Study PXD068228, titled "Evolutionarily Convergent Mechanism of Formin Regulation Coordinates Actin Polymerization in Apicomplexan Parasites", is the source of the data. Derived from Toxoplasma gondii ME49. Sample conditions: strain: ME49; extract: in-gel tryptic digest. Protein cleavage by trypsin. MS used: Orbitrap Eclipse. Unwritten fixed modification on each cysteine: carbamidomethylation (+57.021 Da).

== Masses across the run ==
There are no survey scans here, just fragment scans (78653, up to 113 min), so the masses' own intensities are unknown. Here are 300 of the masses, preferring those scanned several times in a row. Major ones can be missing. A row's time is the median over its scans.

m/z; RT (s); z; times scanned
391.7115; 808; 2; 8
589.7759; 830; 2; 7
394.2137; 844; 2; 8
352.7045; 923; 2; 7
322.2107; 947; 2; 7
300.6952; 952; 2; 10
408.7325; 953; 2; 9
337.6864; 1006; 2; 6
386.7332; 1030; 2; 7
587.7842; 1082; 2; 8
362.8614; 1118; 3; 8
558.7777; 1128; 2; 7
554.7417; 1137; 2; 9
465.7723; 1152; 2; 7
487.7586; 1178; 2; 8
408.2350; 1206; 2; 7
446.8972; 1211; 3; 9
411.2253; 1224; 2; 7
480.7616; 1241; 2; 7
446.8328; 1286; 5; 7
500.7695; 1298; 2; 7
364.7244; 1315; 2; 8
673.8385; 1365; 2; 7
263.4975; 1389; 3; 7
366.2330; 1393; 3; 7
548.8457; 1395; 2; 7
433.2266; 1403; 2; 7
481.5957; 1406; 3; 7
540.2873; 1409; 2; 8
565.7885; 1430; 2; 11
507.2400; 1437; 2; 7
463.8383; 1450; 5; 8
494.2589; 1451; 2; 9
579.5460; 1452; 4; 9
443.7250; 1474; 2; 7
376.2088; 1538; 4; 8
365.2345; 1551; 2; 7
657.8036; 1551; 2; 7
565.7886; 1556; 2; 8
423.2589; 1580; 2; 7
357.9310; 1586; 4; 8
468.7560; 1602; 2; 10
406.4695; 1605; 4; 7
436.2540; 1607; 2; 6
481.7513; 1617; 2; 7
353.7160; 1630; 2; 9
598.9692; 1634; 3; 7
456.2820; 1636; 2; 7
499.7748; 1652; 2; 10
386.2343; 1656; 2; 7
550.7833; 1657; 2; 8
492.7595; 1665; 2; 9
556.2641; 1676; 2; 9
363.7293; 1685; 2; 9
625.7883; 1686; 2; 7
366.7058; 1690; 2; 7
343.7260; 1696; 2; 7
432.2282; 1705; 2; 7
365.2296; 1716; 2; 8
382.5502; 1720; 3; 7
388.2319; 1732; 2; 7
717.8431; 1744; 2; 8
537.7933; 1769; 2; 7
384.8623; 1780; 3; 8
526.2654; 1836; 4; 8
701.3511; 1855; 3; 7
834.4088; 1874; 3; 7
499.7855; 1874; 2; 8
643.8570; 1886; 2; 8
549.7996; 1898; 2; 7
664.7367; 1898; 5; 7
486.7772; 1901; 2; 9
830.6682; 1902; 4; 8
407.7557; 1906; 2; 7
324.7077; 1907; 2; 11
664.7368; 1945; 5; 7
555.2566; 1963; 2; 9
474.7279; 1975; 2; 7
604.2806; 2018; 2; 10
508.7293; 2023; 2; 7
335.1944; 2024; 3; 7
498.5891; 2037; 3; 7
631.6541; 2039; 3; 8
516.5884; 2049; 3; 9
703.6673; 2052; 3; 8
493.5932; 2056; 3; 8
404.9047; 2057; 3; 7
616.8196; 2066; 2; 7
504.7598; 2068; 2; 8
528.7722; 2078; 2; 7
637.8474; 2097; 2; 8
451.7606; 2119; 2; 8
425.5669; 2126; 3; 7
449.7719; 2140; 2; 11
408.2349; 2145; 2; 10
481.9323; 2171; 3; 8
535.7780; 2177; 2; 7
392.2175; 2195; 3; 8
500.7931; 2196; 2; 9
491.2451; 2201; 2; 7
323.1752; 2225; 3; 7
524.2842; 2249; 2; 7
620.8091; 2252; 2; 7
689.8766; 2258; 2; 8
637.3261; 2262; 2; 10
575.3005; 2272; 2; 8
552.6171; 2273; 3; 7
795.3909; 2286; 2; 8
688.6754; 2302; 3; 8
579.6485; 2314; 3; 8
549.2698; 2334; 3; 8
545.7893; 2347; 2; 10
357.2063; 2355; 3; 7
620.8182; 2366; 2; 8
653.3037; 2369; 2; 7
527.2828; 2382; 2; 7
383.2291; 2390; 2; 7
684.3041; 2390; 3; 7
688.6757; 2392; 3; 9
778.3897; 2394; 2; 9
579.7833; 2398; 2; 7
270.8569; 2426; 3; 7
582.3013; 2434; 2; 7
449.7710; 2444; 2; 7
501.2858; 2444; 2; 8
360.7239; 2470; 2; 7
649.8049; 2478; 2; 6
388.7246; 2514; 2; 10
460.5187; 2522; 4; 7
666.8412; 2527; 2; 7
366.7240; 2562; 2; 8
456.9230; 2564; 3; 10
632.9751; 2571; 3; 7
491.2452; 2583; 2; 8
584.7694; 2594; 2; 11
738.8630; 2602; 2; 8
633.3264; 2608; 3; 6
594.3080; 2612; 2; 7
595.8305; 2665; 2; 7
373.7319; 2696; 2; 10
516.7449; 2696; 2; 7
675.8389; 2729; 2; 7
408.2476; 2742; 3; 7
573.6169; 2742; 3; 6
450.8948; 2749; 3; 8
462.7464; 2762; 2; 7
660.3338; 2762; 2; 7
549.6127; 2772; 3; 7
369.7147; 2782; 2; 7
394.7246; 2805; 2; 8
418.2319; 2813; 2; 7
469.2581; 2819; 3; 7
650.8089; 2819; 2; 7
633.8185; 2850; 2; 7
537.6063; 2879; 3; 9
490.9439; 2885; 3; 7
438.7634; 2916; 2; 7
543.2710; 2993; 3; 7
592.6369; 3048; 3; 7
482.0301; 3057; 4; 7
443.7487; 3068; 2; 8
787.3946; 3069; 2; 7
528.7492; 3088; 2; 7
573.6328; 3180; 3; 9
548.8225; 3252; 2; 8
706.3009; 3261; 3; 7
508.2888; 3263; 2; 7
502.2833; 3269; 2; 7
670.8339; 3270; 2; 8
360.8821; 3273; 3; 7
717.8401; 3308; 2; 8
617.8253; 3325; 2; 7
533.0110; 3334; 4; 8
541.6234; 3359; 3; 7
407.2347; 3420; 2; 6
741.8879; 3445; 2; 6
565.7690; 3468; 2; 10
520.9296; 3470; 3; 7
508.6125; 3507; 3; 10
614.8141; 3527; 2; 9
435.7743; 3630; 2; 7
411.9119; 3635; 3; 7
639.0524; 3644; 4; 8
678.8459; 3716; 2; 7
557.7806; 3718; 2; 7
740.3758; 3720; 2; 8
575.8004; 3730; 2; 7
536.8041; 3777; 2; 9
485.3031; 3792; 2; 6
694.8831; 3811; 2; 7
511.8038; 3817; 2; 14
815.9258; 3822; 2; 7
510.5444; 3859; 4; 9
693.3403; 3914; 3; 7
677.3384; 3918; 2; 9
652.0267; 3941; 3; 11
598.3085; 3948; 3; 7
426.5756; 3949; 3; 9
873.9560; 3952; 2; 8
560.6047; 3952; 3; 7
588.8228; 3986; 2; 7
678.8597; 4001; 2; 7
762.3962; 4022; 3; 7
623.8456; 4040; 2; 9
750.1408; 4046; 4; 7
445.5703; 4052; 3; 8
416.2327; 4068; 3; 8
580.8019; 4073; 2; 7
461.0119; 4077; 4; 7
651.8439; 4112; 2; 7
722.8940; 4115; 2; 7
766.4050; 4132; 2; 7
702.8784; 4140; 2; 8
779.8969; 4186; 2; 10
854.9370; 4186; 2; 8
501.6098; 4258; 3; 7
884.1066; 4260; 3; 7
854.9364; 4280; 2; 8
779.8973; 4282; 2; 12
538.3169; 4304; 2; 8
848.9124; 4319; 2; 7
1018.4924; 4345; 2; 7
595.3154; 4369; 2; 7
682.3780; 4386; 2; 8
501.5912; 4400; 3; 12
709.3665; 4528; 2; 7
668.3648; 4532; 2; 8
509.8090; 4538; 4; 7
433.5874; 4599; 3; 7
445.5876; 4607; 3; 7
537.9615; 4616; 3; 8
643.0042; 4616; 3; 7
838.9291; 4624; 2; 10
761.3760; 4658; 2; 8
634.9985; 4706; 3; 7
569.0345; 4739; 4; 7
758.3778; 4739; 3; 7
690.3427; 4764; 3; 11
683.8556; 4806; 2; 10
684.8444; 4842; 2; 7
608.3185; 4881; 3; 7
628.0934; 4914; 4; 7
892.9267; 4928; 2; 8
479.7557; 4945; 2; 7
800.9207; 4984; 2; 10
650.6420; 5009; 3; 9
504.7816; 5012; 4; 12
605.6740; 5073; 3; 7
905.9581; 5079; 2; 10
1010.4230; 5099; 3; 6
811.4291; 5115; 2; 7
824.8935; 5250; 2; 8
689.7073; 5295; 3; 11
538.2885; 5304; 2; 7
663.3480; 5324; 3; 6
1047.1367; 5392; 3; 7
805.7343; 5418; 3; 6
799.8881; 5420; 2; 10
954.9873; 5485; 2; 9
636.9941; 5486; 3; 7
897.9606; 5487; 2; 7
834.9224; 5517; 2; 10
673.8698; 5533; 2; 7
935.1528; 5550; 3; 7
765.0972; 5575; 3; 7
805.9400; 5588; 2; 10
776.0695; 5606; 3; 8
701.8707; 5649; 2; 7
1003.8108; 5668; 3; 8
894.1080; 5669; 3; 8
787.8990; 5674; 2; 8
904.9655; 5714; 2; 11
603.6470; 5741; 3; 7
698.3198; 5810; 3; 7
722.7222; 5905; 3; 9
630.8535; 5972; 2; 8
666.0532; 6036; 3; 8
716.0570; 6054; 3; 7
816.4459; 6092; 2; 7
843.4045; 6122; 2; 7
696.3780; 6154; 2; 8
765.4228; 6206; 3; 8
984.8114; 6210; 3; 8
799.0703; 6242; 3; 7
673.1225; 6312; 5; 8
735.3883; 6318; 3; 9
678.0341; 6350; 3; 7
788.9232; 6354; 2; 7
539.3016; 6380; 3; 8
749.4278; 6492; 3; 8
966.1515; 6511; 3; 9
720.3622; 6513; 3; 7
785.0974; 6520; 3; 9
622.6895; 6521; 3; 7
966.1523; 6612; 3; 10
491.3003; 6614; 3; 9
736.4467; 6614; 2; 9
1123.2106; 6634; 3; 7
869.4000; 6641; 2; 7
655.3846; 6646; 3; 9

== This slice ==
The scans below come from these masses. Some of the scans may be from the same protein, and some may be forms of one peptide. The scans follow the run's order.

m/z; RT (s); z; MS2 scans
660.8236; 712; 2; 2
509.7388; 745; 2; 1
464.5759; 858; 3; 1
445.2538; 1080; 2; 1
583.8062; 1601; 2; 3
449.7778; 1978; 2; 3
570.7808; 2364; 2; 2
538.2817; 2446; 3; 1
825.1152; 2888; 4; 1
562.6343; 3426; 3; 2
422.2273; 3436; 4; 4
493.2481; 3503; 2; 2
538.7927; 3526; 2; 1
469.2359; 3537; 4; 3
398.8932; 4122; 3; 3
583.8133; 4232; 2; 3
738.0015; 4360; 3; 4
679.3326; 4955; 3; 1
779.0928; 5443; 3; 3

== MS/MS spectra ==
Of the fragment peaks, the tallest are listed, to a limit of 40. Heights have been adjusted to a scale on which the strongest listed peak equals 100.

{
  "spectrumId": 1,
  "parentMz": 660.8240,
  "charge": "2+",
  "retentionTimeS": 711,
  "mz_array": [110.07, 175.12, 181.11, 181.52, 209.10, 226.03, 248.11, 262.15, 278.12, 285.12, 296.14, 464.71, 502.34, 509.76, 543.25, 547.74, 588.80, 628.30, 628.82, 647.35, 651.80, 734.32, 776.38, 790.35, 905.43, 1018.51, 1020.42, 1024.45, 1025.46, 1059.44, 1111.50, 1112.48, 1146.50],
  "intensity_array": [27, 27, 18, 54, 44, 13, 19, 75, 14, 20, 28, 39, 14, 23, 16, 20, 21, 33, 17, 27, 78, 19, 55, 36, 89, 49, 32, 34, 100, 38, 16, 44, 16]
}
Identified fragments: 175.12: y1 +R; 647.35: y5; 776.38: y6 +E; 905.43: y7 +E; 1018.51: y8 +L; 509.76: y8^2; 588.80: y10^2 +GT; 1146.50: b11; 285.12: b4-H2O; 651.80: p-H2O^2
Suggested sequence: GSGTLEETKNER
Reliability: 99%
Not ruled out: none

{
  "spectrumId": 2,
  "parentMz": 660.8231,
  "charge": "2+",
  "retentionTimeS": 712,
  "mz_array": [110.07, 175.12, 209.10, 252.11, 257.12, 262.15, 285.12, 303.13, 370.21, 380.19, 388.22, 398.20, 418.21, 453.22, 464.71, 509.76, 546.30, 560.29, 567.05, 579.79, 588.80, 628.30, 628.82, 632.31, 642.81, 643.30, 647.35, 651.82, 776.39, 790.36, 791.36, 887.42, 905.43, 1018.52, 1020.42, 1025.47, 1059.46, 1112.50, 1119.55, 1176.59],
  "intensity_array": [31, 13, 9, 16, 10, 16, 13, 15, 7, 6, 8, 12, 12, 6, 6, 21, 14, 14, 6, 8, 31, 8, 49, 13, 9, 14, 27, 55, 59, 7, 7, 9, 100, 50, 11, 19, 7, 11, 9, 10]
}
The same precursor as scan 1 and at about the same time. Recurring here: scan 1's y1, y5, y6, y7, y8, y8^2 and y10^2.
Identified fragments: 175.12: y1 +R; 418.21: y3 +NE; 546.30: y4 +K; 647.35: y5 +T; 776.39: y6 +E; 905.43: y7 +E; 453.22: y7^2; 1018.52: y8 +L; 509.76: y8^2; 560.29: y9^2 +T; 1176.59: y10 +G; 588.80: y10^2; 632.31: y11^2 +S; 303.13: b4; 887.42: y7-H2O; 579.79: y10-H2O^2; 285.12: b4-H2O; 398.20: b5-H2O; 651.82: p-H2O^2
Suggested sequence: GSGTLEETKNER
Reliability: 99%
Not ruled out: none

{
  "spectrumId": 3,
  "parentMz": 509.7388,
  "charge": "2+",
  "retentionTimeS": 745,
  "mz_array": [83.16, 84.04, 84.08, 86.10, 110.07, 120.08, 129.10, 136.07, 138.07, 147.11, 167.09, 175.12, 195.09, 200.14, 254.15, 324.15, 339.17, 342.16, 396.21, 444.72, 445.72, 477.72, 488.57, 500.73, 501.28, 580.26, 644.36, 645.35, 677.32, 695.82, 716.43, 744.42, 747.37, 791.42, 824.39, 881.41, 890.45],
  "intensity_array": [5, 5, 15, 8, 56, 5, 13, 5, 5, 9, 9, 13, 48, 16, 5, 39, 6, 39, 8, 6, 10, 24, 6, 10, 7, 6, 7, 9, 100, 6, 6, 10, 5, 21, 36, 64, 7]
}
Identified fragments: 175.12: y1 +R; 580.26: y6; 677.32: y7 +P; 339.17: y7^2; 824.39: y8 +F; 881.41: y9 +G; 195.09: b2 +HG; 342.16: b3 +F; 324.15: b3-H2O; 167.09: a2; 500.73: p-H2O^2; 110.07: imm H; 120.08: imm F
Suggested sequence: HGFPGSSSSR
Reliability: 99%
Not ruled out: none

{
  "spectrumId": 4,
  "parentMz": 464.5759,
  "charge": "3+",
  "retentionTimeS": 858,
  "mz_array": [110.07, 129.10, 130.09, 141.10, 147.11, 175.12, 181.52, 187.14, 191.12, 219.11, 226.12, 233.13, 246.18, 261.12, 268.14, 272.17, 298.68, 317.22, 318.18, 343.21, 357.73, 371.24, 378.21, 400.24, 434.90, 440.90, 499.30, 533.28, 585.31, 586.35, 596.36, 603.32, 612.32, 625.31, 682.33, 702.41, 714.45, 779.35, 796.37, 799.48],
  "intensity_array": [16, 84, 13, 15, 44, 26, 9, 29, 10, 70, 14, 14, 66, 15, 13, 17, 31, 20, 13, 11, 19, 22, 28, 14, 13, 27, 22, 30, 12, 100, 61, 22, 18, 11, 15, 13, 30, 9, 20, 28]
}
Identified fragments: 175.12: y1 +R; 272.17: y2 +P; 371.24: y3 +V; 499.30: y4 +Q; 596.36: y5 +P; 298.68: y5^2; 625.31: b5; 682.33: b6 +G; 796.37: b7 +N; 268.14: b2-NH3; 779.35: b7-NH3
Suggested sequence: QRPQDGNPQVPR
Reliability: 99%
Not ruled out: none

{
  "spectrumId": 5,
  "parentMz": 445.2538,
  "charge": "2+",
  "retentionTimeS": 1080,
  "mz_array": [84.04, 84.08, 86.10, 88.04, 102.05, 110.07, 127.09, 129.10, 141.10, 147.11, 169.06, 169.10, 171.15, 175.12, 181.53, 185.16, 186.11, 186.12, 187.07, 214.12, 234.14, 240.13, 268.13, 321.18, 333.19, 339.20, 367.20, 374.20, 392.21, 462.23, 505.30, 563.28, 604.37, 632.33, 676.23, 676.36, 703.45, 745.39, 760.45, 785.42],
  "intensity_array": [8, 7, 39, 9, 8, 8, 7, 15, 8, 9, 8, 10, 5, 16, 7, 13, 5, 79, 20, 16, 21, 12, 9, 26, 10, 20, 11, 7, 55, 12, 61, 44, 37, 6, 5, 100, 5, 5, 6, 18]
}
Identified fragments: 147.11: y1 +K; 234.14: y2 +S; 321.18: y3 +S; 392.21: y4 +A; 505.30: y5 +I; 604.37: y6 +V; 760.45: y8 +GV; 187.07: b2 +EG; 129.10: y1-H2O; 374.20: y4-H2O; 169.06: b2-H2O; 268.13: b3-H2O; 367.20: b4-H2O; 102.05: a1; 84.04: imm E-H2O; 84.08: imm K-NH3; 86.10: imm L/I
Suggested sequence: EGVVIASSK
Reliability: 99%
Not ruled out: none

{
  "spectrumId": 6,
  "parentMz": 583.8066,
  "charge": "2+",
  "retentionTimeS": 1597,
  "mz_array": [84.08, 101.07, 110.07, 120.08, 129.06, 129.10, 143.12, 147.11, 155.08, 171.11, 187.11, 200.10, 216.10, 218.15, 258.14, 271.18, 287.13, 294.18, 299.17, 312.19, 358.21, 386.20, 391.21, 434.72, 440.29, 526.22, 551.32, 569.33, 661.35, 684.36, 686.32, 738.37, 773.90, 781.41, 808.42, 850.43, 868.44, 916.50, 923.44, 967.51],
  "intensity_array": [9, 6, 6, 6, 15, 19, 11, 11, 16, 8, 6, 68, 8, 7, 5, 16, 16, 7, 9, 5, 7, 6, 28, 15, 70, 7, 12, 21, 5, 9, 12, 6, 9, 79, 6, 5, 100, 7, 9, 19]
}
Identified fragments: 147.11: y1 +K; 440.29: y4 +PPV; 569.33: y5 +E; 684.36: y6 +D; 781.41: y7 +P; 391.21: y7^2; 868.44: y8 +S; 434.72: y8^2; 967.51: y9 +V; 129.06: b2 +GA; 200.10: b3 +A; 299.17: b4 +V; 386.20: b5 +S; 129.10: y1-H2O; 551.32: y5-H2O; 850.43: y8-H2O; 101.07: a2; 271.18: a4; 358.21: a5; 143.12: internal AV-CO; 171.11: internal AV; 187.11: internal VS; 258.14: internal AVS; 294.18: internal PPV; 84.08: imm K-NH3
Suggested sequence: GAAVSPDEPPVK
Reliability: 99%
Not ruled out: none

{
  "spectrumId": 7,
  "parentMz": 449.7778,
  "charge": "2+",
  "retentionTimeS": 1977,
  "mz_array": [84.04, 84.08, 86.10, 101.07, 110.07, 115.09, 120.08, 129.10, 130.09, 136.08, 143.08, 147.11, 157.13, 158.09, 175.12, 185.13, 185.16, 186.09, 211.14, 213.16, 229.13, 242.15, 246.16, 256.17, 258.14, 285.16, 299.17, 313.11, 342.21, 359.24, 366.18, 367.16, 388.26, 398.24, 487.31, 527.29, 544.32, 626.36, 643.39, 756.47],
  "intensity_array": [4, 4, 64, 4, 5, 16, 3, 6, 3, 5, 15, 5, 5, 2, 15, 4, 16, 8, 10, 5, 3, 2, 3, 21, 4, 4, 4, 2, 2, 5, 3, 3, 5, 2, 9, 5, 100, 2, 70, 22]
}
Identified fragments: 175.12: y1 +R; 246.16: y2 +A; 359.24: y3 +I; 544.32: y5 +GQ; 643.39: y6 +V; 756.47: y7 +L; 143.08: b2 +AA; 256.17: b3 +L; 158.09: y1-NH3; 229.13: y2-NH3; 342.21: y3-NH3; 527.29: y5-NH3; 626.36: y6-NH3; 115.09: a2; 157.13: internal AL-CO; 185.13: internal AL; 185.16: internal LV-CO; 186.09: internal GQ; 213.16: internal LV; 242.15: internal QI; 285.16: internal VGQ; 299.17: internal GQI; 398.24: internal LVGQ; 84.04: imm Q-NH3; 86.10: imm L/I; 101.07: imm Q
Suggested sequence: AALVGQIAR
Reliability: 99%
Not ruled out: none

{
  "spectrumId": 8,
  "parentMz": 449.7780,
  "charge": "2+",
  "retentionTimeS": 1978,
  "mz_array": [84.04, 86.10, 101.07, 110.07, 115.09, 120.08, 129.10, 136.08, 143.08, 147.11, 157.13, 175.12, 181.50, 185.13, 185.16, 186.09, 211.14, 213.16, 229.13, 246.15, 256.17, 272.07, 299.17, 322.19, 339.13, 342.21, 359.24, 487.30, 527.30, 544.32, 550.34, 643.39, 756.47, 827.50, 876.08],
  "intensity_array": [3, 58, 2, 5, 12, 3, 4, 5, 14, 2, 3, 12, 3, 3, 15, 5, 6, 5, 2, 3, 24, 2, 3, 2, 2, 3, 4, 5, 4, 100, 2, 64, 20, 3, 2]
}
Same precursor as scan 7 and at about the same time. Recurring here: that scan's b2, b3, y1, y2, y3, y5, y6 and y7.
Identified fragments: 175.12: y1 +R; 246.15: y2 +A; 359.24: y3 +I; 487.30: y4 +Q; 544.32: y5 +G; 643.39: y6 +V; 322.19: y6^2; 756.47: y7 +L; 827.50: y8 +A; 143.08: b2 +AA; 256.17: b3 +L; 229.13: y2-NH3; 342.21: y3-NH3; 527.30: y5-NH3; 115.09: a2; 157.13: internal AL-CO; 185.13: internal AL; 185.16: internal LV-CO; 186.09: internal GQ; 213.16: internal LV; 299.17: internal GQI; 84.04: imm Q-NH3; 86.10: imm L/I; 101.07: imm Q
Suggested sequence: AALVGQIAR
Reliability: 99%
Not ruled out: none

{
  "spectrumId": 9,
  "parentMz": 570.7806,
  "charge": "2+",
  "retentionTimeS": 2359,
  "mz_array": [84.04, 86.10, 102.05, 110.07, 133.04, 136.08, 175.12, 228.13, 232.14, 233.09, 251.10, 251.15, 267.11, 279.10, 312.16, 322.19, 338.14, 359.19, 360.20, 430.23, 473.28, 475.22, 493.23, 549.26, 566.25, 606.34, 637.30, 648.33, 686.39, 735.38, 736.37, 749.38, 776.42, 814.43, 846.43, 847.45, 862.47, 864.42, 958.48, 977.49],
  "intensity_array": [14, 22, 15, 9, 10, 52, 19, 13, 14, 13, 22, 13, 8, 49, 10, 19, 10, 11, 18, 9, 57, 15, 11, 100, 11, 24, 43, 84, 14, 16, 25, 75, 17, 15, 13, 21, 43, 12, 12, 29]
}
Identified fragments: 175.12: y1 +R; 549.26: y5; 648.33: y6 +V; 749.38: y7 +T; 862.47: y8 +L; 977.49: y9 +D; 279.10: b2 +YD; 493.23: b4 +LT; 475.22: b4-H2O; 251.10: a2; 359.19: internal TVGT; 84.04: imm E-H2O; 86.10: imm L/I; 102.05: imm E; 136.08: imm Y
Suggested sequence: YDLTVGTSER
Reliability: 99%
Not ruled out: none

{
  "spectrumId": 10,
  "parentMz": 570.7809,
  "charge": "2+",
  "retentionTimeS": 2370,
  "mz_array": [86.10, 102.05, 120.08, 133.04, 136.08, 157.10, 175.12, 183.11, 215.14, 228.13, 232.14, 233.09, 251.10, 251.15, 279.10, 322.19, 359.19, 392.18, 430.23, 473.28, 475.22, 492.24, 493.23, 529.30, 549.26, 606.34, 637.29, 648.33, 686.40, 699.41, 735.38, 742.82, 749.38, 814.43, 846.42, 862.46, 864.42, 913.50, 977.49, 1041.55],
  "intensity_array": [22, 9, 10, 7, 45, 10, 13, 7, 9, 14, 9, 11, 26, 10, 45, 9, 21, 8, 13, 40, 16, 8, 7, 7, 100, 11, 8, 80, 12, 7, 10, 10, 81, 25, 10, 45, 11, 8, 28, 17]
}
Same precursor as scan 9 and at about the same time. The peaks in common include that scan's b2, b4, y1, y5, y6, y7, y8 and y9.
Identified fragments: 175.12: y1 +R; 492.24: y4 +TSE; 549.26: y5 +G; 648.33: y6 +V; 749.38: y7 +T; 862.46: y8 +L; 977.49: y9 +D; 279.10: b2 +YD; 392.18: b3 +L; 493.23: b4 +T; 475.22: b4-H2O; 251.10: a2; 157.10: internal VG; 215.14: internal LT; 359.19: internal TVGT; 86.10: imm L/I; 102.05: imm E; 136.08: imm Y
Suggested sequence: YDLTVGTSER
Reliability: 99%
Not ruled out: none

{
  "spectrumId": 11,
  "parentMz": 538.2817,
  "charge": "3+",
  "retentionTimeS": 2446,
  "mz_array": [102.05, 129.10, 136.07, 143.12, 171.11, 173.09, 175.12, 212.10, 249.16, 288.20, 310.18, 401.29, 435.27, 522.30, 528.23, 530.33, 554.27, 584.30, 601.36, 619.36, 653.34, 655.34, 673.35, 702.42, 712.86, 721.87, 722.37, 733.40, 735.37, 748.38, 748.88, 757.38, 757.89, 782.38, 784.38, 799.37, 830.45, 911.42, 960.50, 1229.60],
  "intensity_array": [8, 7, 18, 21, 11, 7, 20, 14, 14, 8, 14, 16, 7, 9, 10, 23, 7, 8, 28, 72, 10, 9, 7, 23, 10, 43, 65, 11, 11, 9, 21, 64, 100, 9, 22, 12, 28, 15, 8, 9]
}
Identified fragments: 175.12: y1 +R; 288.20: y2 +L; 401.29: y3 +L; 530.33: y4 +E; 601.36: y5 +A; 702.42: y6 +T; 960.50: y8 +EE; 1229.60: y11 +PGD; 721.87: y13^2 +GR; 757.38: y14^2 +A; 171.11: b2 +VA; 653.34: b7; 782.38: b8 +E; 911.42: b9 +E; 712.86: y13-H2O^2; 748.38: y14-H2O^2; 748.88: y14-NH3^2; 143.12: a2; 173.09: internal TA; 102.05: imm E; 722.37: y13^2 M+1; 757.89: y14^2 M+1
Suggested sequence: VAGRPGDEETAELLR
Reliability: 99%
Not ruled out: none
Probable second peptide in the scan: KQPTEAEPNPSLFR, charge 3, m/z 538.61; its peaks: 435.27: y3; 522.30: y4; 584.30: b5; 619.36: y5; 655.34: b6; 733.40: y6; 784.38: b7; 830.45: y7

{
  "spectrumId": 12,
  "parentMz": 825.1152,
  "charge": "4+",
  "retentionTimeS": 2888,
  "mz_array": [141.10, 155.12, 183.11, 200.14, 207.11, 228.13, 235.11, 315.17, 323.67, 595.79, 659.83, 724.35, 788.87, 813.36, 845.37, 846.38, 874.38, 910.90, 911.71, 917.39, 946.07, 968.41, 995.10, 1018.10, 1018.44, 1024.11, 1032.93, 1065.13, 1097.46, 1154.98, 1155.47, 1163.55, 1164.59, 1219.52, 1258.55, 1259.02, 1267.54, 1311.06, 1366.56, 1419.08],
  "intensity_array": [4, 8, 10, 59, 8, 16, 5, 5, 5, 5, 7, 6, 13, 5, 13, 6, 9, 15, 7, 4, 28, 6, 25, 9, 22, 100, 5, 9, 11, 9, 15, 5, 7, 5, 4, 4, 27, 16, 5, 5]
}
Identified fragments: 323.67: y5^2; 595.79: y11^2; 659.83: y12^2 +Q; 724.35: y13^2 +E; 788.87: y14^2 +E; 846.38: y15^2 +D; 910.90: y16^2 +E; 968.41: y17^2 +D; 1032.93: y18^2 +E; 1097.46: y19^2 +E; 1154.98: y20^2 +D; 1267.54: y22^2 +PK; 845.37: y22^3; 1311.06: y23^2 +S; 874.38: y23^3; 946.07: y25^3 +SQ; 995.10: y26^3 +F; 1024.11: y27^3 +S; 228.13: b2 +NI; 315.17: b3 +S; 1258.55: y22-H2O^2; 1259.02: y22-NH3^2; 1366.56: y24-NH3^2; 200.14: a2; 207.11: internal SF-CO; 235.11: internal SF; 1155.47: y20^2 M+1
Suggested sequence: NISFSQSPKDEEDEDEEQATSVGEGERER
Reliability: 99%
Not ruled out: none

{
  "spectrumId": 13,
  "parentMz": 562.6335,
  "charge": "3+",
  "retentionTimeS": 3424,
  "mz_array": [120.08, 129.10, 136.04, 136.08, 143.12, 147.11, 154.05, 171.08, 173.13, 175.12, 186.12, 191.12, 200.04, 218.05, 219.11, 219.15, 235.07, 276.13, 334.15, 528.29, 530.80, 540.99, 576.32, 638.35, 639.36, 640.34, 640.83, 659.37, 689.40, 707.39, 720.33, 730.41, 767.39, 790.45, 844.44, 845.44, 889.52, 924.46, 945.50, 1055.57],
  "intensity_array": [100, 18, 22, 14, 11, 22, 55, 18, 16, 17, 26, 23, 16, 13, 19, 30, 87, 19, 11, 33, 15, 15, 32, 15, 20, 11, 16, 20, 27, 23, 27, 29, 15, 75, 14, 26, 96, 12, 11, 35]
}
Identified fragments: 175.12: y1 +R; 659.37: y5; 730.41: y6 +A; 845.44: y7 +D; 1055.57: y9 +PL; 528.29: y9^2; 219.11: b2 +FA; 276.13: b3 +G; 640.34: y11-H2O^2; 640.83: y11-NH3^2; 191.12: a2; 120.08: imm F
Suggested sequence: FAGLQNPLDAPHHLR
Reliability: 99%
Not ruled out: none

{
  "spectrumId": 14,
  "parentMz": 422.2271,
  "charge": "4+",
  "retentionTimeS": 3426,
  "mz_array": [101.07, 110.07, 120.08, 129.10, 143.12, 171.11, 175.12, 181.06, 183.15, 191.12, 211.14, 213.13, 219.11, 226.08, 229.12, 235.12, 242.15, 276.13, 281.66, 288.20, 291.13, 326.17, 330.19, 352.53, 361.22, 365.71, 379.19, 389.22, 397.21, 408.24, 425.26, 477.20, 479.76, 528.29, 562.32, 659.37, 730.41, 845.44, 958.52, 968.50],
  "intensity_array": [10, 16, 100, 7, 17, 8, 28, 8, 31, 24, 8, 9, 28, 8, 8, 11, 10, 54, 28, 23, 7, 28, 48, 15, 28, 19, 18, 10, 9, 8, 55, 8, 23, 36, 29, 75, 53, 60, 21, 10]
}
The same neutral mass as scan 13, at another charge and at about the same time. Recurring here: scan 13's b2, b3, y1, y5, y6, y7 and y9^2.
Identified fragments: 175.12: y1 +R; 288.20: y2 +L; 425.26: y3 +H; 213.13: y3^2; 562.32: y4 +H; 281.66: y4^2; 659.37: y5 +P; 330.19: y5^2; 730.41: y6 +A; 365.71: y6^2; 845.44: y7 +D; 958.52: y8 +L; 479.76: y8^2; 528.29: y9^2 +P; 352.53: y9^3; 219.11: b2 +FA; 276.13: b3 +G; 389.22: b4 +L; 408.24: y3-NH3; 191.12: a2; 361.22: a4; 143.12: internal GL-CO; 171.11: internal GL; 183.15: internal PL-CO; 211.14: internal PL; 229.12: internal LD; 235.12: internal PH; 242.15: internal LQ; 326.17: internal PLD; 397.21: internal PLDA; 101.07: imm Q; 110.07: imm H; 120.08: imm F
Suggested sequence: FAGLQNPLDAPHHLR
Reliability: 99%
Not ruled out: none

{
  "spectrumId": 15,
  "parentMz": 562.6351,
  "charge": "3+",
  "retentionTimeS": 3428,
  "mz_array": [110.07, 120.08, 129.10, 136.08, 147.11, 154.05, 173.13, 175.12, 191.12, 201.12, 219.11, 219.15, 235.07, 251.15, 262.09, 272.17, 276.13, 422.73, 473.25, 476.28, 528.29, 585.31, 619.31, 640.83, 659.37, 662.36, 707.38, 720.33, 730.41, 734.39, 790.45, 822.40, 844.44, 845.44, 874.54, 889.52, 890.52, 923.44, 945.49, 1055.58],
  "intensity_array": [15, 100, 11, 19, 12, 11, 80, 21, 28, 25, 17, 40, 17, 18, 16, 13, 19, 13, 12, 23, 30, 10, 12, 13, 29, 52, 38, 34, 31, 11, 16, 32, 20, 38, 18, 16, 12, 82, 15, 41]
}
The same neutral mass as scan 14, at another charge and at about the same time. Recurring here: scan 14's b2, b3, y1, y5, y6, y7 and y9^2.
Identified fragments: 175.12: y1 +R; 659.37: y5; 730.41: y6 +A; 845.44: y7 +D; 1055.58: y9 +PL; 528.29: y9^2; 585.31: y10^2 +N; 734.39: y13^2 +GLQ; 219.11: b2 +FA; 276.13: b3 +G; 640.83: y11-NH3^2; 191.12: a2; 110.07: imm H; 120.08: imm F
Suggested sequence: FAGLQNPLDAPHHLR
Reliability: 99%
Not ruled out: none

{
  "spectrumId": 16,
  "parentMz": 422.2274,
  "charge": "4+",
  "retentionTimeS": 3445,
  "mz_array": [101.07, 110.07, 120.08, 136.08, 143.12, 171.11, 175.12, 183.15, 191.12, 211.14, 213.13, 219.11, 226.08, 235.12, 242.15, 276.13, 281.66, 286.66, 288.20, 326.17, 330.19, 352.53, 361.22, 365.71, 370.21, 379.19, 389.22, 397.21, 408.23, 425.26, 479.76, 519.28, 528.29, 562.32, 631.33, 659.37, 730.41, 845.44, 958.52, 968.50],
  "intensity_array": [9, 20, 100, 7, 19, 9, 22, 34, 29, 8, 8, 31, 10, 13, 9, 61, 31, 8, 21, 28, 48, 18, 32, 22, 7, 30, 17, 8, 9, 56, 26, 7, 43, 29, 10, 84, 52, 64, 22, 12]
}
The same precursor as scan 14 and at about the same time. Shared peaks include scan 14's y5^2, y6, y6^2, y7, y8, y8^2, y9^2 and y9^3.
Identified fragments: 175.12: y1 +R; 288.20: y2 +L; 425.26: y3 +H; 213.13: y3^2; 562.32: y4 +H; 281.66: y4^2; 659.37: y5 +P; 330.19: y5^2; 730.41: y6 +A; 365.71: y6^2; 845.44: y7 +D; 958.52: y8 +L; 479.76: y8^2; 528.29: y9^2 +P; 352.53: y9^3; 219.11: b2 +FA; 276.13: b3 +G; 389.22: b4 +L; 408.23: y3-NH3; 519.28: y9-H2O^2; 191.12: a2; 361.22: a4; 143.12: internal GL-CO; 171.11: internal GL; 183.15: internal PL-CO; 211.14: internal PL; 235.12: internal PH; 242.15: internal LQ; 326.17: internal PLD; 370.21: internal AGLQ; 397.21: internal PLDA; 101.07: imm Q; 110.07: imm H; 120.08: imm F
Suggested sequence: FAGLQNPLDAPHHLR
Reliability: 99%
Not ruled out: none

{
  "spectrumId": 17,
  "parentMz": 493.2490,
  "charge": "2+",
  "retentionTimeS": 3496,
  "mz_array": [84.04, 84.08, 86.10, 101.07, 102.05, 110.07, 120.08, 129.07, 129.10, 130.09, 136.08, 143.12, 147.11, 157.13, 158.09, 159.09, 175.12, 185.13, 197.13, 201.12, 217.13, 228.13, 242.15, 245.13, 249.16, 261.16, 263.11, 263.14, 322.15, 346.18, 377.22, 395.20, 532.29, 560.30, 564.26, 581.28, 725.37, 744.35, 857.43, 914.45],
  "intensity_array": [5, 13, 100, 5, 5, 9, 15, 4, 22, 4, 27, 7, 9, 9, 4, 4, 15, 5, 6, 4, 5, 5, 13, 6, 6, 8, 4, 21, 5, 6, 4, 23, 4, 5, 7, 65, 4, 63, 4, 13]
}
Identified fragments: 175.12: y1 +R; 395.20: y3 +GY; 581.28: y4 +W; 744.35: y5 +Y; 857.43: y6 +L; 914.45: y7 +G; 129.07: b2 +AG; 242.15: b3 +L; 158.09: y1-NH3; 564.26: y4-NH3; 101.07: a2; 86.10: imm L/I; 136.08: imm Y; 159.09: imm W
Suggested sequence: AGLYWGYR
Reliability: 99%
Not ruled out: none

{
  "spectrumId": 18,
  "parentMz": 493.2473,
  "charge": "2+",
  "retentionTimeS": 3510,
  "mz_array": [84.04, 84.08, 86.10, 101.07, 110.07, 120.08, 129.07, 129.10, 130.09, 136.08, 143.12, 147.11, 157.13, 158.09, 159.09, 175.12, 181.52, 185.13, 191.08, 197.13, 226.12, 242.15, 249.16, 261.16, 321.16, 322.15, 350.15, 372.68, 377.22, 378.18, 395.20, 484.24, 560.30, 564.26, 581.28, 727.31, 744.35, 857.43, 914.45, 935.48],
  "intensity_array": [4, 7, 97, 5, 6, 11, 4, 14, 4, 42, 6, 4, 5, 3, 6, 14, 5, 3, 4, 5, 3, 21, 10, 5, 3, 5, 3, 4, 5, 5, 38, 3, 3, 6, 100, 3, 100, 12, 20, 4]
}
Same precursor as scan 17 and at about the same time. Shared peaks include that scan's b2, b3, y1, y3, y4, y5, y6 and y7.
Identified fragments: 175.12: y1 +R; 395.20: y3 +GY; 581.28: y4 +W; 744.35: y5 +Y; 372.68: y5^2; 857.43: y6 +L; 914.45: y7 +G; 129.07: b2 +AG; 242.15: b3 +L; 158.09: y1-NH3; 321.16: y2-NH3; 378.18: y3-NH3; 564.26: y4-NH3; 727.31: y5-NH3; 101.07: a2; 484.24: p-H2O^2; 322.15: internal YW-CO; 350.15: internal YW; 86.10: imm L/I; 136.08: imm Y; 159.09: imm W
Suggested sequence: AGLYWGYR
Reliability: 99%
Not ruled out: none

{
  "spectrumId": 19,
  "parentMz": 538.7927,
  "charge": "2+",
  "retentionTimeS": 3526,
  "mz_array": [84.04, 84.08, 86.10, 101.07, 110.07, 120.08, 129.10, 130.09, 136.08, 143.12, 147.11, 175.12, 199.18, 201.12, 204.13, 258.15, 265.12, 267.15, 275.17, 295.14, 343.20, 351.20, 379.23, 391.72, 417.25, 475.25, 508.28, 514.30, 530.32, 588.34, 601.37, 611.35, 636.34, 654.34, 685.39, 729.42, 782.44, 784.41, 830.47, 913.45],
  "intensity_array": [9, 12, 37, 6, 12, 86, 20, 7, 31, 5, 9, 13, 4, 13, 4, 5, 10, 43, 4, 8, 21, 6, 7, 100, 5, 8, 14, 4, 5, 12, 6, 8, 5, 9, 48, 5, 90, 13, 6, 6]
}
Identified fragments: 147.11: y1 +K; 275.17: y2 +Q; 475.25: y4 +AE; 588.34: y5 +L; 685.39: y6 +P; 343.20: y6^2; 782.44: y7 +P; 391.72: y7^2; 295.14: b2 +FF; 129.10: y1-H2O; 130.09: y1-NH3; 258.15: y2-NH3; 784.41: b7-H2O; 913.45: b8-NH3; 267.15: a2; 379.23: internal PPLA; 508.28: internal PPLAE; 636.34: internal PPLAEQ; 84.04: imm E-H2O; 84.08: imm K-NH3; 86.10: imm L/I; 101.07: imm Q; 120.08: imm F
Suggested sequence: FFPPLAEQK
Reliability: 99%
Not ruled out: none

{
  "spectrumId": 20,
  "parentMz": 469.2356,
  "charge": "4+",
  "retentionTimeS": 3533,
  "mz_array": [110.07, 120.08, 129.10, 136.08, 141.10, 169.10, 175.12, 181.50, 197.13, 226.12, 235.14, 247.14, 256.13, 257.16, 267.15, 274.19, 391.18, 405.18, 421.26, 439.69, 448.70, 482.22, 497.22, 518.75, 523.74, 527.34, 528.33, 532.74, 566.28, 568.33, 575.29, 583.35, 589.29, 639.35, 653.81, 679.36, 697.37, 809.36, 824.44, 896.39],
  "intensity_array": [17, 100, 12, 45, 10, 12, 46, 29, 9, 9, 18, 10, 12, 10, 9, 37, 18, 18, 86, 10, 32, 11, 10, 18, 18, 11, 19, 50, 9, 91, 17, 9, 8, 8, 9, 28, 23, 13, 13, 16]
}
Identified fragments: 175.12: y1 +R; 274.19: y2 +V; 421.26: y3 +F; 568.33: y4 +F; 697.37: y5 +E; 809.36: b8; 405.18: b8^2; 896.39: b9 +S; 448.70: b9^2; 497.22: b10^2 +P; 532.74: b11^2 +A; 589.29: b12^2 +L; 653.81: b13^2 +E; 257.16: y2-NH3; 679.36: y5-H2O; 439.69: b9-H2O^2; 523.74: b11-H2O^2; 141.10: internal PA-CO; 169.10: internal PA; 247.14: internal FV; 256.13: internal SPA; 110.07: imm H; 120.08: imm F
Suggested sequence: GANKDEGHSPALEFFVR
Reliability: 99%
Not ruled out: none

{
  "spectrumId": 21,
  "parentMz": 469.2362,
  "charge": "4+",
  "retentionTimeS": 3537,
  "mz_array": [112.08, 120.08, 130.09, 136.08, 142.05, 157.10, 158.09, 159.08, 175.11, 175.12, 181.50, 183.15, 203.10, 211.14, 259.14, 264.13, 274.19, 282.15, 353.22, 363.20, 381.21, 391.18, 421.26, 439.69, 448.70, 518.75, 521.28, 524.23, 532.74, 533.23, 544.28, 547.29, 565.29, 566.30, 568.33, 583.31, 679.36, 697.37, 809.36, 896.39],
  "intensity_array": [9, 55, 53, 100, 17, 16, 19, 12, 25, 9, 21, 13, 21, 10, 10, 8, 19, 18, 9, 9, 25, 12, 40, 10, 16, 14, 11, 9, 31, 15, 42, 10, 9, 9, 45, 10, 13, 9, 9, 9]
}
The same precursor as scan 20 and at about the same time. Recurring here: that scan's b9, b9^2, b11^2, y1, y2, y3, y4 and y5.
Identified fragments: 175.12: y1 +R; 274.19: y2 +V; 421.26: y3 +F; 568.33: y4 +F; 697.37: y5 +E; 809.36: b8; 896.39: b9 +S; 448.70: b9^2; 532.74: b11^2 +PA; 158.09: y1-NH3; 679.36: y5-H2O; 439.69: b9-H2O^2; 524.23: b11-NH3^2; 120.08: imm F
Suggested sequence: GANKDEGHSPALEFFVR
Reliability: 99%
Not ruled out: none

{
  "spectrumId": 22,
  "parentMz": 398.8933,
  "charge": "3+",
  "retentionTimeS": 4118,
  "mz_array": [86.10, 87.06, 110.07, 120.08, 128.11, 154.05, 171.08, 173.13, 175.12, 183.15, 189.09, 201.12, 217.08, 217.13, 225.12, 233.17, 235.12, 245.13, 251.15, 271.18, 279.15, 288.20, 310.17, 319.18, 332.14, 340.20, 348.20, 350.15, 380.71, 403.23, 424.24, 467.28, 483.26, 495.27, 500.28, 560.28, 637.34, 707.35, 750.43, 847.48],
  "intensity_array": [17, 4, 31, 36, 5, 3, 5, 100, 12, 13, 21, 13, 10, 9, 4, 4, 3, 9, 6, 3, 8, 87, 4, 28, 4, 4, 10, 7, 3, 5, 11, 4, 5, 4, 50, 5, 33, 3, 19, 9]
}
Identified fragments: 175.12: y1 +R; 288.20: y2 +L; 403.23: y3 +D; 500.28: y4 +P; 637.34: y5 +H; 319.18: y5^2; 750.43: y6 +I; 847.48: y7 +P; 424.24: y7^2; 201.12: b2 +SL; 271.18: y2-NH3; 483.26: y4-NH3; 310.17: y5-H2O^2; 173.13: a2; 217.13: internal FP-CO; 235.12: internal HP; 245.13: internal FP; 251.15: internal IH; 348.20: internal PIH; 350.15: internal HPD; 495.27: internal FPIH; 560.28: internal PIHPD; 86.10: imm L/I; 110.07: imm H; 120.08: imm F
Suggested sequence: SLFPIHPDLR
Reliability: 99%
Not ruled out: none

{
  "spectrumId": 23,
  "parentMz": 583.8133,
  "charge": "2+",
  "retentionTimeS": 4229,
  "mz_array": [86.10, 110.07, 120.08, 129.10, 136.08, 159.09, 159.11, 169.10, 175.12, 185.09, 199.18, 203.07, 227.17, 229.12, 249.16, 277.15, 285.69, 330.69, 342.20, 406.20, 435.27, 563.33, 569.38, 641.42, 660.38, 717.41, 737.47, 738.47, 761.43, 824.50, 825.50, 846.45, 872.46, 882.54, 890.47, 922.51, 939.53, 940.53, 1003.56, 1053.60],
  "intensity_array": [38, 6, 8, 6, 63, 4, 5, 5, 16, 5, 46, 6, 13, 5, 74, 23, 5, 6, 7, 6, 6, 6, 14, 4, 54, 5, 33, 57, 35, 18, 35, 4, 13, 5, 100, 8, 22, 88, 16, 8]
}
Identified fragments: 175.12: y1 +R; 435.27: y3 +FL; 563.33: y4 +Q; 660.38: y5 +P; 330.69: y5^2; 761.43: y6 +T; 890.47: y7 +E; 1003.56: y8 +L; 277.15: b2 +YL; 406.20: b3 +E; 872.46: y7-H2O; 249.16: a2; 86.10: imm L/I; 120.08: imm F; 136.08: imm Y
Suggested sequence: YLETPQFLR
Reliability: 99%
Not ruled out: none
Probable second peptide in the scan: LLDSPAPLAIR, charge 2, m/z 583.35; its peaks: 227.17: b2; 342.20: b3; 569.38: y5; 737.47: y7; 824.50: y8; 939.53: y9

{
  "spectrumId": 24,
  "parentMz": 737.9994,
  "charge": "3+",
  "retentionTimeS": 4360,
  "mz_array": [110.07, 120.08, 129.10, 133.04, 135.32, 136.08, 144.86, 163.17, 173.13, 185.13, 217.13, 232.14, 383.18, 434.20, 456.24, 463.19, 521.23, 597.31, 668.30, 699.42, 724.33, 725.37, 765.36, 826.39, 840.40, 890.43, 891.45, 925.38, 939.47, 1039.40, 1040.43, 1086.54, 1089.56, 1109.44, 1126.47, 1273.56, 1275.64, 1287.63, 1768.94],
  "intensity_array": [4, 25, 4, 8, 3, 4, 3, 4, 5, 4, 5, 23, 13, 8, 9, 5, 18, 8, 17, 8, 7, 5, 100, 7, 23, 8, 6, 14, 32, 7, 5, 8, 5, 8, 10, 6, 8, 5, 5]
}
Identified fragments: 232.14: y2 +GR; 434.20: y4 +SD; 521.23: y5 +S; 668.30: y6 +F; 765.36: y7 +P; 383.18: y7^2; 925.38: y8 +C; 463.19: y8^2; 1126.47: y10 +SN; 185.13: b2 +IA; 597.31: b5 +QHF; 725.37: b6 +Q; 840.40: b7 +D; 939.47: b8 +V; 1086.54: b9 +F; 1287.63: b11 +SN; 724.33: b12^2 +C; 1109.44: y10-NH3; 110.07: imm H; 120.08: imm F; 133.04: imm C(cam)
Suggested sequence: IAQHFQDVFSNCPFSSDGR
Reliability: 99%
Not ruled out: none

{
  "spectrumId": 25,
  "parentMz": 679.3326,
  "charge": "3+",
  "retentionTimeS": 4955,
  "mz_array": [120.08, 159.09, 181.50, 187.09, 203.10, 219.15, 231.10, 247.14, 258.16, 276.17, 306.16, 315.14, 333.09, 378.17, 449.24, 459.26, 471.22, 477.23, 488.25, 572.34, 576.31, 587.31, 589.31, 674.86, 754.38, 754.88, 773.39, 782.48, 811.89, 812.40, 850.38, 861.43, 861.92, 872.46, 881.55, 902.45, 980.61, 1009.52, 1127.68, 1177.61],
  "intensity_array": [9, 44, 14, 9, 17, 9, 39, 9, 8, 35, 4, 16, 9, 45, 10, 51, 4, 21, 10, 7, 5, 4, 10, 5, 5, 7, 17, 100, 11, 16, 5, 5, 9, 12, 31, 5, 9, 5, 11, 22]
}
Identified fragments: 276.17: y2 +TR; 488.25: y4 +PD; 587.31: y5 +V; 773.39: y6 +W; 872.46: y7 +V; 1009.52: y8 +H; 1177.61: y10 +PA; 589.31: y10^2; 754.38: y13^2 +CGL; 811.89: y14^2 +D; 861.43: y15^2 +V; 315.14: b3 +GAW; 258.16: y2-H2O; 471.22: y4-NH3; 306.16: internal PAH; 333.09: internal DCG; 159.09: imm W; 754.88: y13^2 M+1; 812.40: y14^2 M+1; 861.92: y15^2 M+1
Suggested sequence: GAWVDCGLPAHVWVPDTR
Reliability: 99%
Not ruled out: none
Probable second peptide in the scan: TEFVVPILPSQK, charge 2, m/z 679.39; its peaks: 231.10: b2; 378.17: b3; 459.26: y4; 477.23: b4; 572.34: y5; 576.31: b5; 782.48: y7; 881.55: y8; 980.61: y9; 1127.68: y10

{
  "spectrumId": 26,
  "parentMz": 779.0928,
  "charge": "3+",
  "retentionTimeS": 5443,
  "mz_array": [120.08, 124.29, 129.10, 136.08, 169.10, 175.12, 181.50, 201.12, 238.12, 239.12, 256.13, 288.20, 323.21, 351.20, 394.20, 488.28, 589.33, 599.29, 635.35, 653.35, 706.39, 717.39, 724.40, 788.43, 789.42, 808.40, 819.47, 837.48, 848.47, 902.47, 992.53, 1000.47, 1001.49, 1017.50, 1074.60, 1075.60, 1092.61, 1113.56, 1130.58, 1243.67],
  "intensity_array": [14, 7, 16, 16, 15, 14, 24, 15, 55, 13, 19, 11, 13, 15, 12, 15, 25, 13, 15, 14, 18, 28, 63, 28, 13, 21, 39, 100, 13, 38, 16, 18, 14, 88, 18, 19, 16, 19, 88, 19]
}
Identified fragments: 175.12: y1 +R; 288.20: y2 +L; 488.28: y4 +AE; 589.33: y5 +T; 717.39: y6 +Q; 788.43: y7 +A; 902.47: y8 +N; 1017.50: y9 +D; 1130.58: y10 +I; 1243.67: y11 +I; 239.12: b2 +TH; 724.40: b7; 837.48: b8 +L; 1092.61: b11 +PAS; 1000.47: y9-NH3; 1113.56: y10-NH3; 635.35: b6-H2O; 706.39: b7-H2O; 819.47: b8-H2O; 1074.60: b11-H2O; 169.10: internal PA; 201.12: internal LS; 238.12: internal PAS-H2O; 256.13: internal PAS; 1075.60: b11-H2O M+1
Suggested sequence: THTLSIALPASIIDNAQTAELR
Reliability: 99%
Not ruled out: none

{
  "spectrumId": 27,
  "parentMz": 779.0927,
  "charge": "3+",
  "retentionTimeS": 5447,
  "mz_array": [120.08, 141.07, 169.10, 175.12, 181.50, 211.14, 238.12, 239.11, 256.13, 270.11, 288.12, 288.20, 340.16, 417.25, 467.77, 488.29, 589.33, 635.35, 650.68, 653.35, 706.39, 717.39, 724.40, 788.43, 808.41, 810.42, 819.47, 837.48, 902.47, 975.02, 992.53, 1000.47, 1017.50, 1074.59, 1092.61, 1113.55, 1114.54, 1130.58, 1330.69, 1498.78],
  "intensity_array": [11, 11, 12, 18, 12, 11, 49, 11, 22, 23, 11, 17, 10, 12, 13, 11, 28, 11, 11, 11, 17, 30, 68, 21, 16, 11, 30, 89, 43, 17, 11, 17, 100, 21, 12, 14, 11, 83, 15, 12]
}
Same precursor as scan 26 and at about the same time. Shared peaks include that scan's y2, y4, y5, y6, y7, y8, y9 and y10.
Identified fragments: 175.12: y1 +R; 288.20: y2 +L; 417.25: y3 +E; 488.29: y4 +A; 589.33: y5 +T; 717.39: y6 +Q; 788.43: y7 +A; 902.47: y8 +N; 1017.50: y9 +D; 1130.58: y10 +I; 1330.69: y12 +SI; 1498.78: y14 +PA; 239.11: b2 +TH; 340.16: b3 +T; 724.40: b7; 837.48: b8 +L; 467.77: b9^2 +P; 1092.61: b11 +AS; 1000.47: y9-NH3; 1113.55: y10-NH3; 635.35: b6-H2O; 706.39: b7-H2O; 819.47: b8-H2O; 1074.59: b11-H2O; 169.10: internal PA; 211.14: internal LP; 238.12: internal PAS-H2O; 256.13: internal PAS
Suggested sequence: THTLSIALPASIIDNAQTAELR
Reliability: 99%
Not ruled out: none

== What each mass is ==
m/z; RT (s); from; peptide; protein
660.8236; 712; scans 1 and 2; GSGTLEETKNER; RNA methyltransferase (S8F8I2)
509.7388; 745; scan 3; HGFPGSSSSR; RNA methyltransferase (S8F8I2)
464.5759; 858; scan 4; QRPQDGNPQVPR; RNA methyltransferase (S8F8I2)
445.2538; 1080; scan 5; EGVVIASSK; RNA methyltransferase (S8F8I2)
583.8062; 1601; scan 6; GAAVSPDEPPVK; RNA methyltransferase (S8F8I2)
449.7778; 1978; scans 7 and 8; AALVGQIAR; RNA methyltransferase (S8F8I2)
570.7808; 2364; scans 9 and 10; YDLTVGTSER; RNA methyltransferase (S8F8I2)
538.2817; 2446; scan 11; VAGRPGDEETAELLR; RNA methyltransferase (S8F8I2)
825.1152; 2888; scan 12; NISFSQSPKDEEDEDEEQATSVGEGERER; RNA methyltransferase (S8F8I2)
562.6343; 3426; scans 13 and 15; FAGLQNPLDAPHHLR; RNA methyltransferase (S8F8I2)
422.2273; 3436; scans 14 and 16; FAGLQNPLDAPHHLR; RNA methyltransferase (S8F8I2)
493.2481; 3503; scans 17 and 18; AGLYWGYR; RNA methyltransferase (S8F8I2)
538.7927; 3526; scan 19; FFPPLAEQK; RNA methyltransferase (S8F8I2)
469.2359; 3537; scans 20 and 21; GANKDEGHSPALEFFVR; RNA methyltransferase (S8F8I2)
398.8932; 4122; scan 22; SLFPIHPDLR; RNA methyltransferase (S8F8I2)
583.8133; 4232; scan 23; YLETPQFLR; RNA methyltransferase (S8F8I2)
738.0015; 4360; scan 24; IAQHFQDVFSNCPFSSDGR; RNA methyltransferase (S8F8I2)
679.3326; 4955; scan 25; GAWVDCGLPAHVWVPDTR; RNA methyltransferase (S8F8I2)
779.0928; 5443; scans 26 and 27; THTLSIALPASIIDNAQTAELR; RNA methyltransferase (S8F8I2)

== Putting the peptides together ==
- Scans 1, 2, 3, 4, 5, 6, 7, 8, 9, 10, 11, 12, 13, 14, 15, 16, 17, 18, 19, 20, 21, 22, 23, 24, 25, 26 and 27: 18 peptides of RNA methyltransferase (TGME49_285950, S8F8I2). These scans cover residues 126-137, 174-202, 252-263, 374-383, 428-436, 454-468, 482-512, 535-551, 555-563, 565-589, 598-606, 642-659, 694-713 and 716-744 of its 833 residues.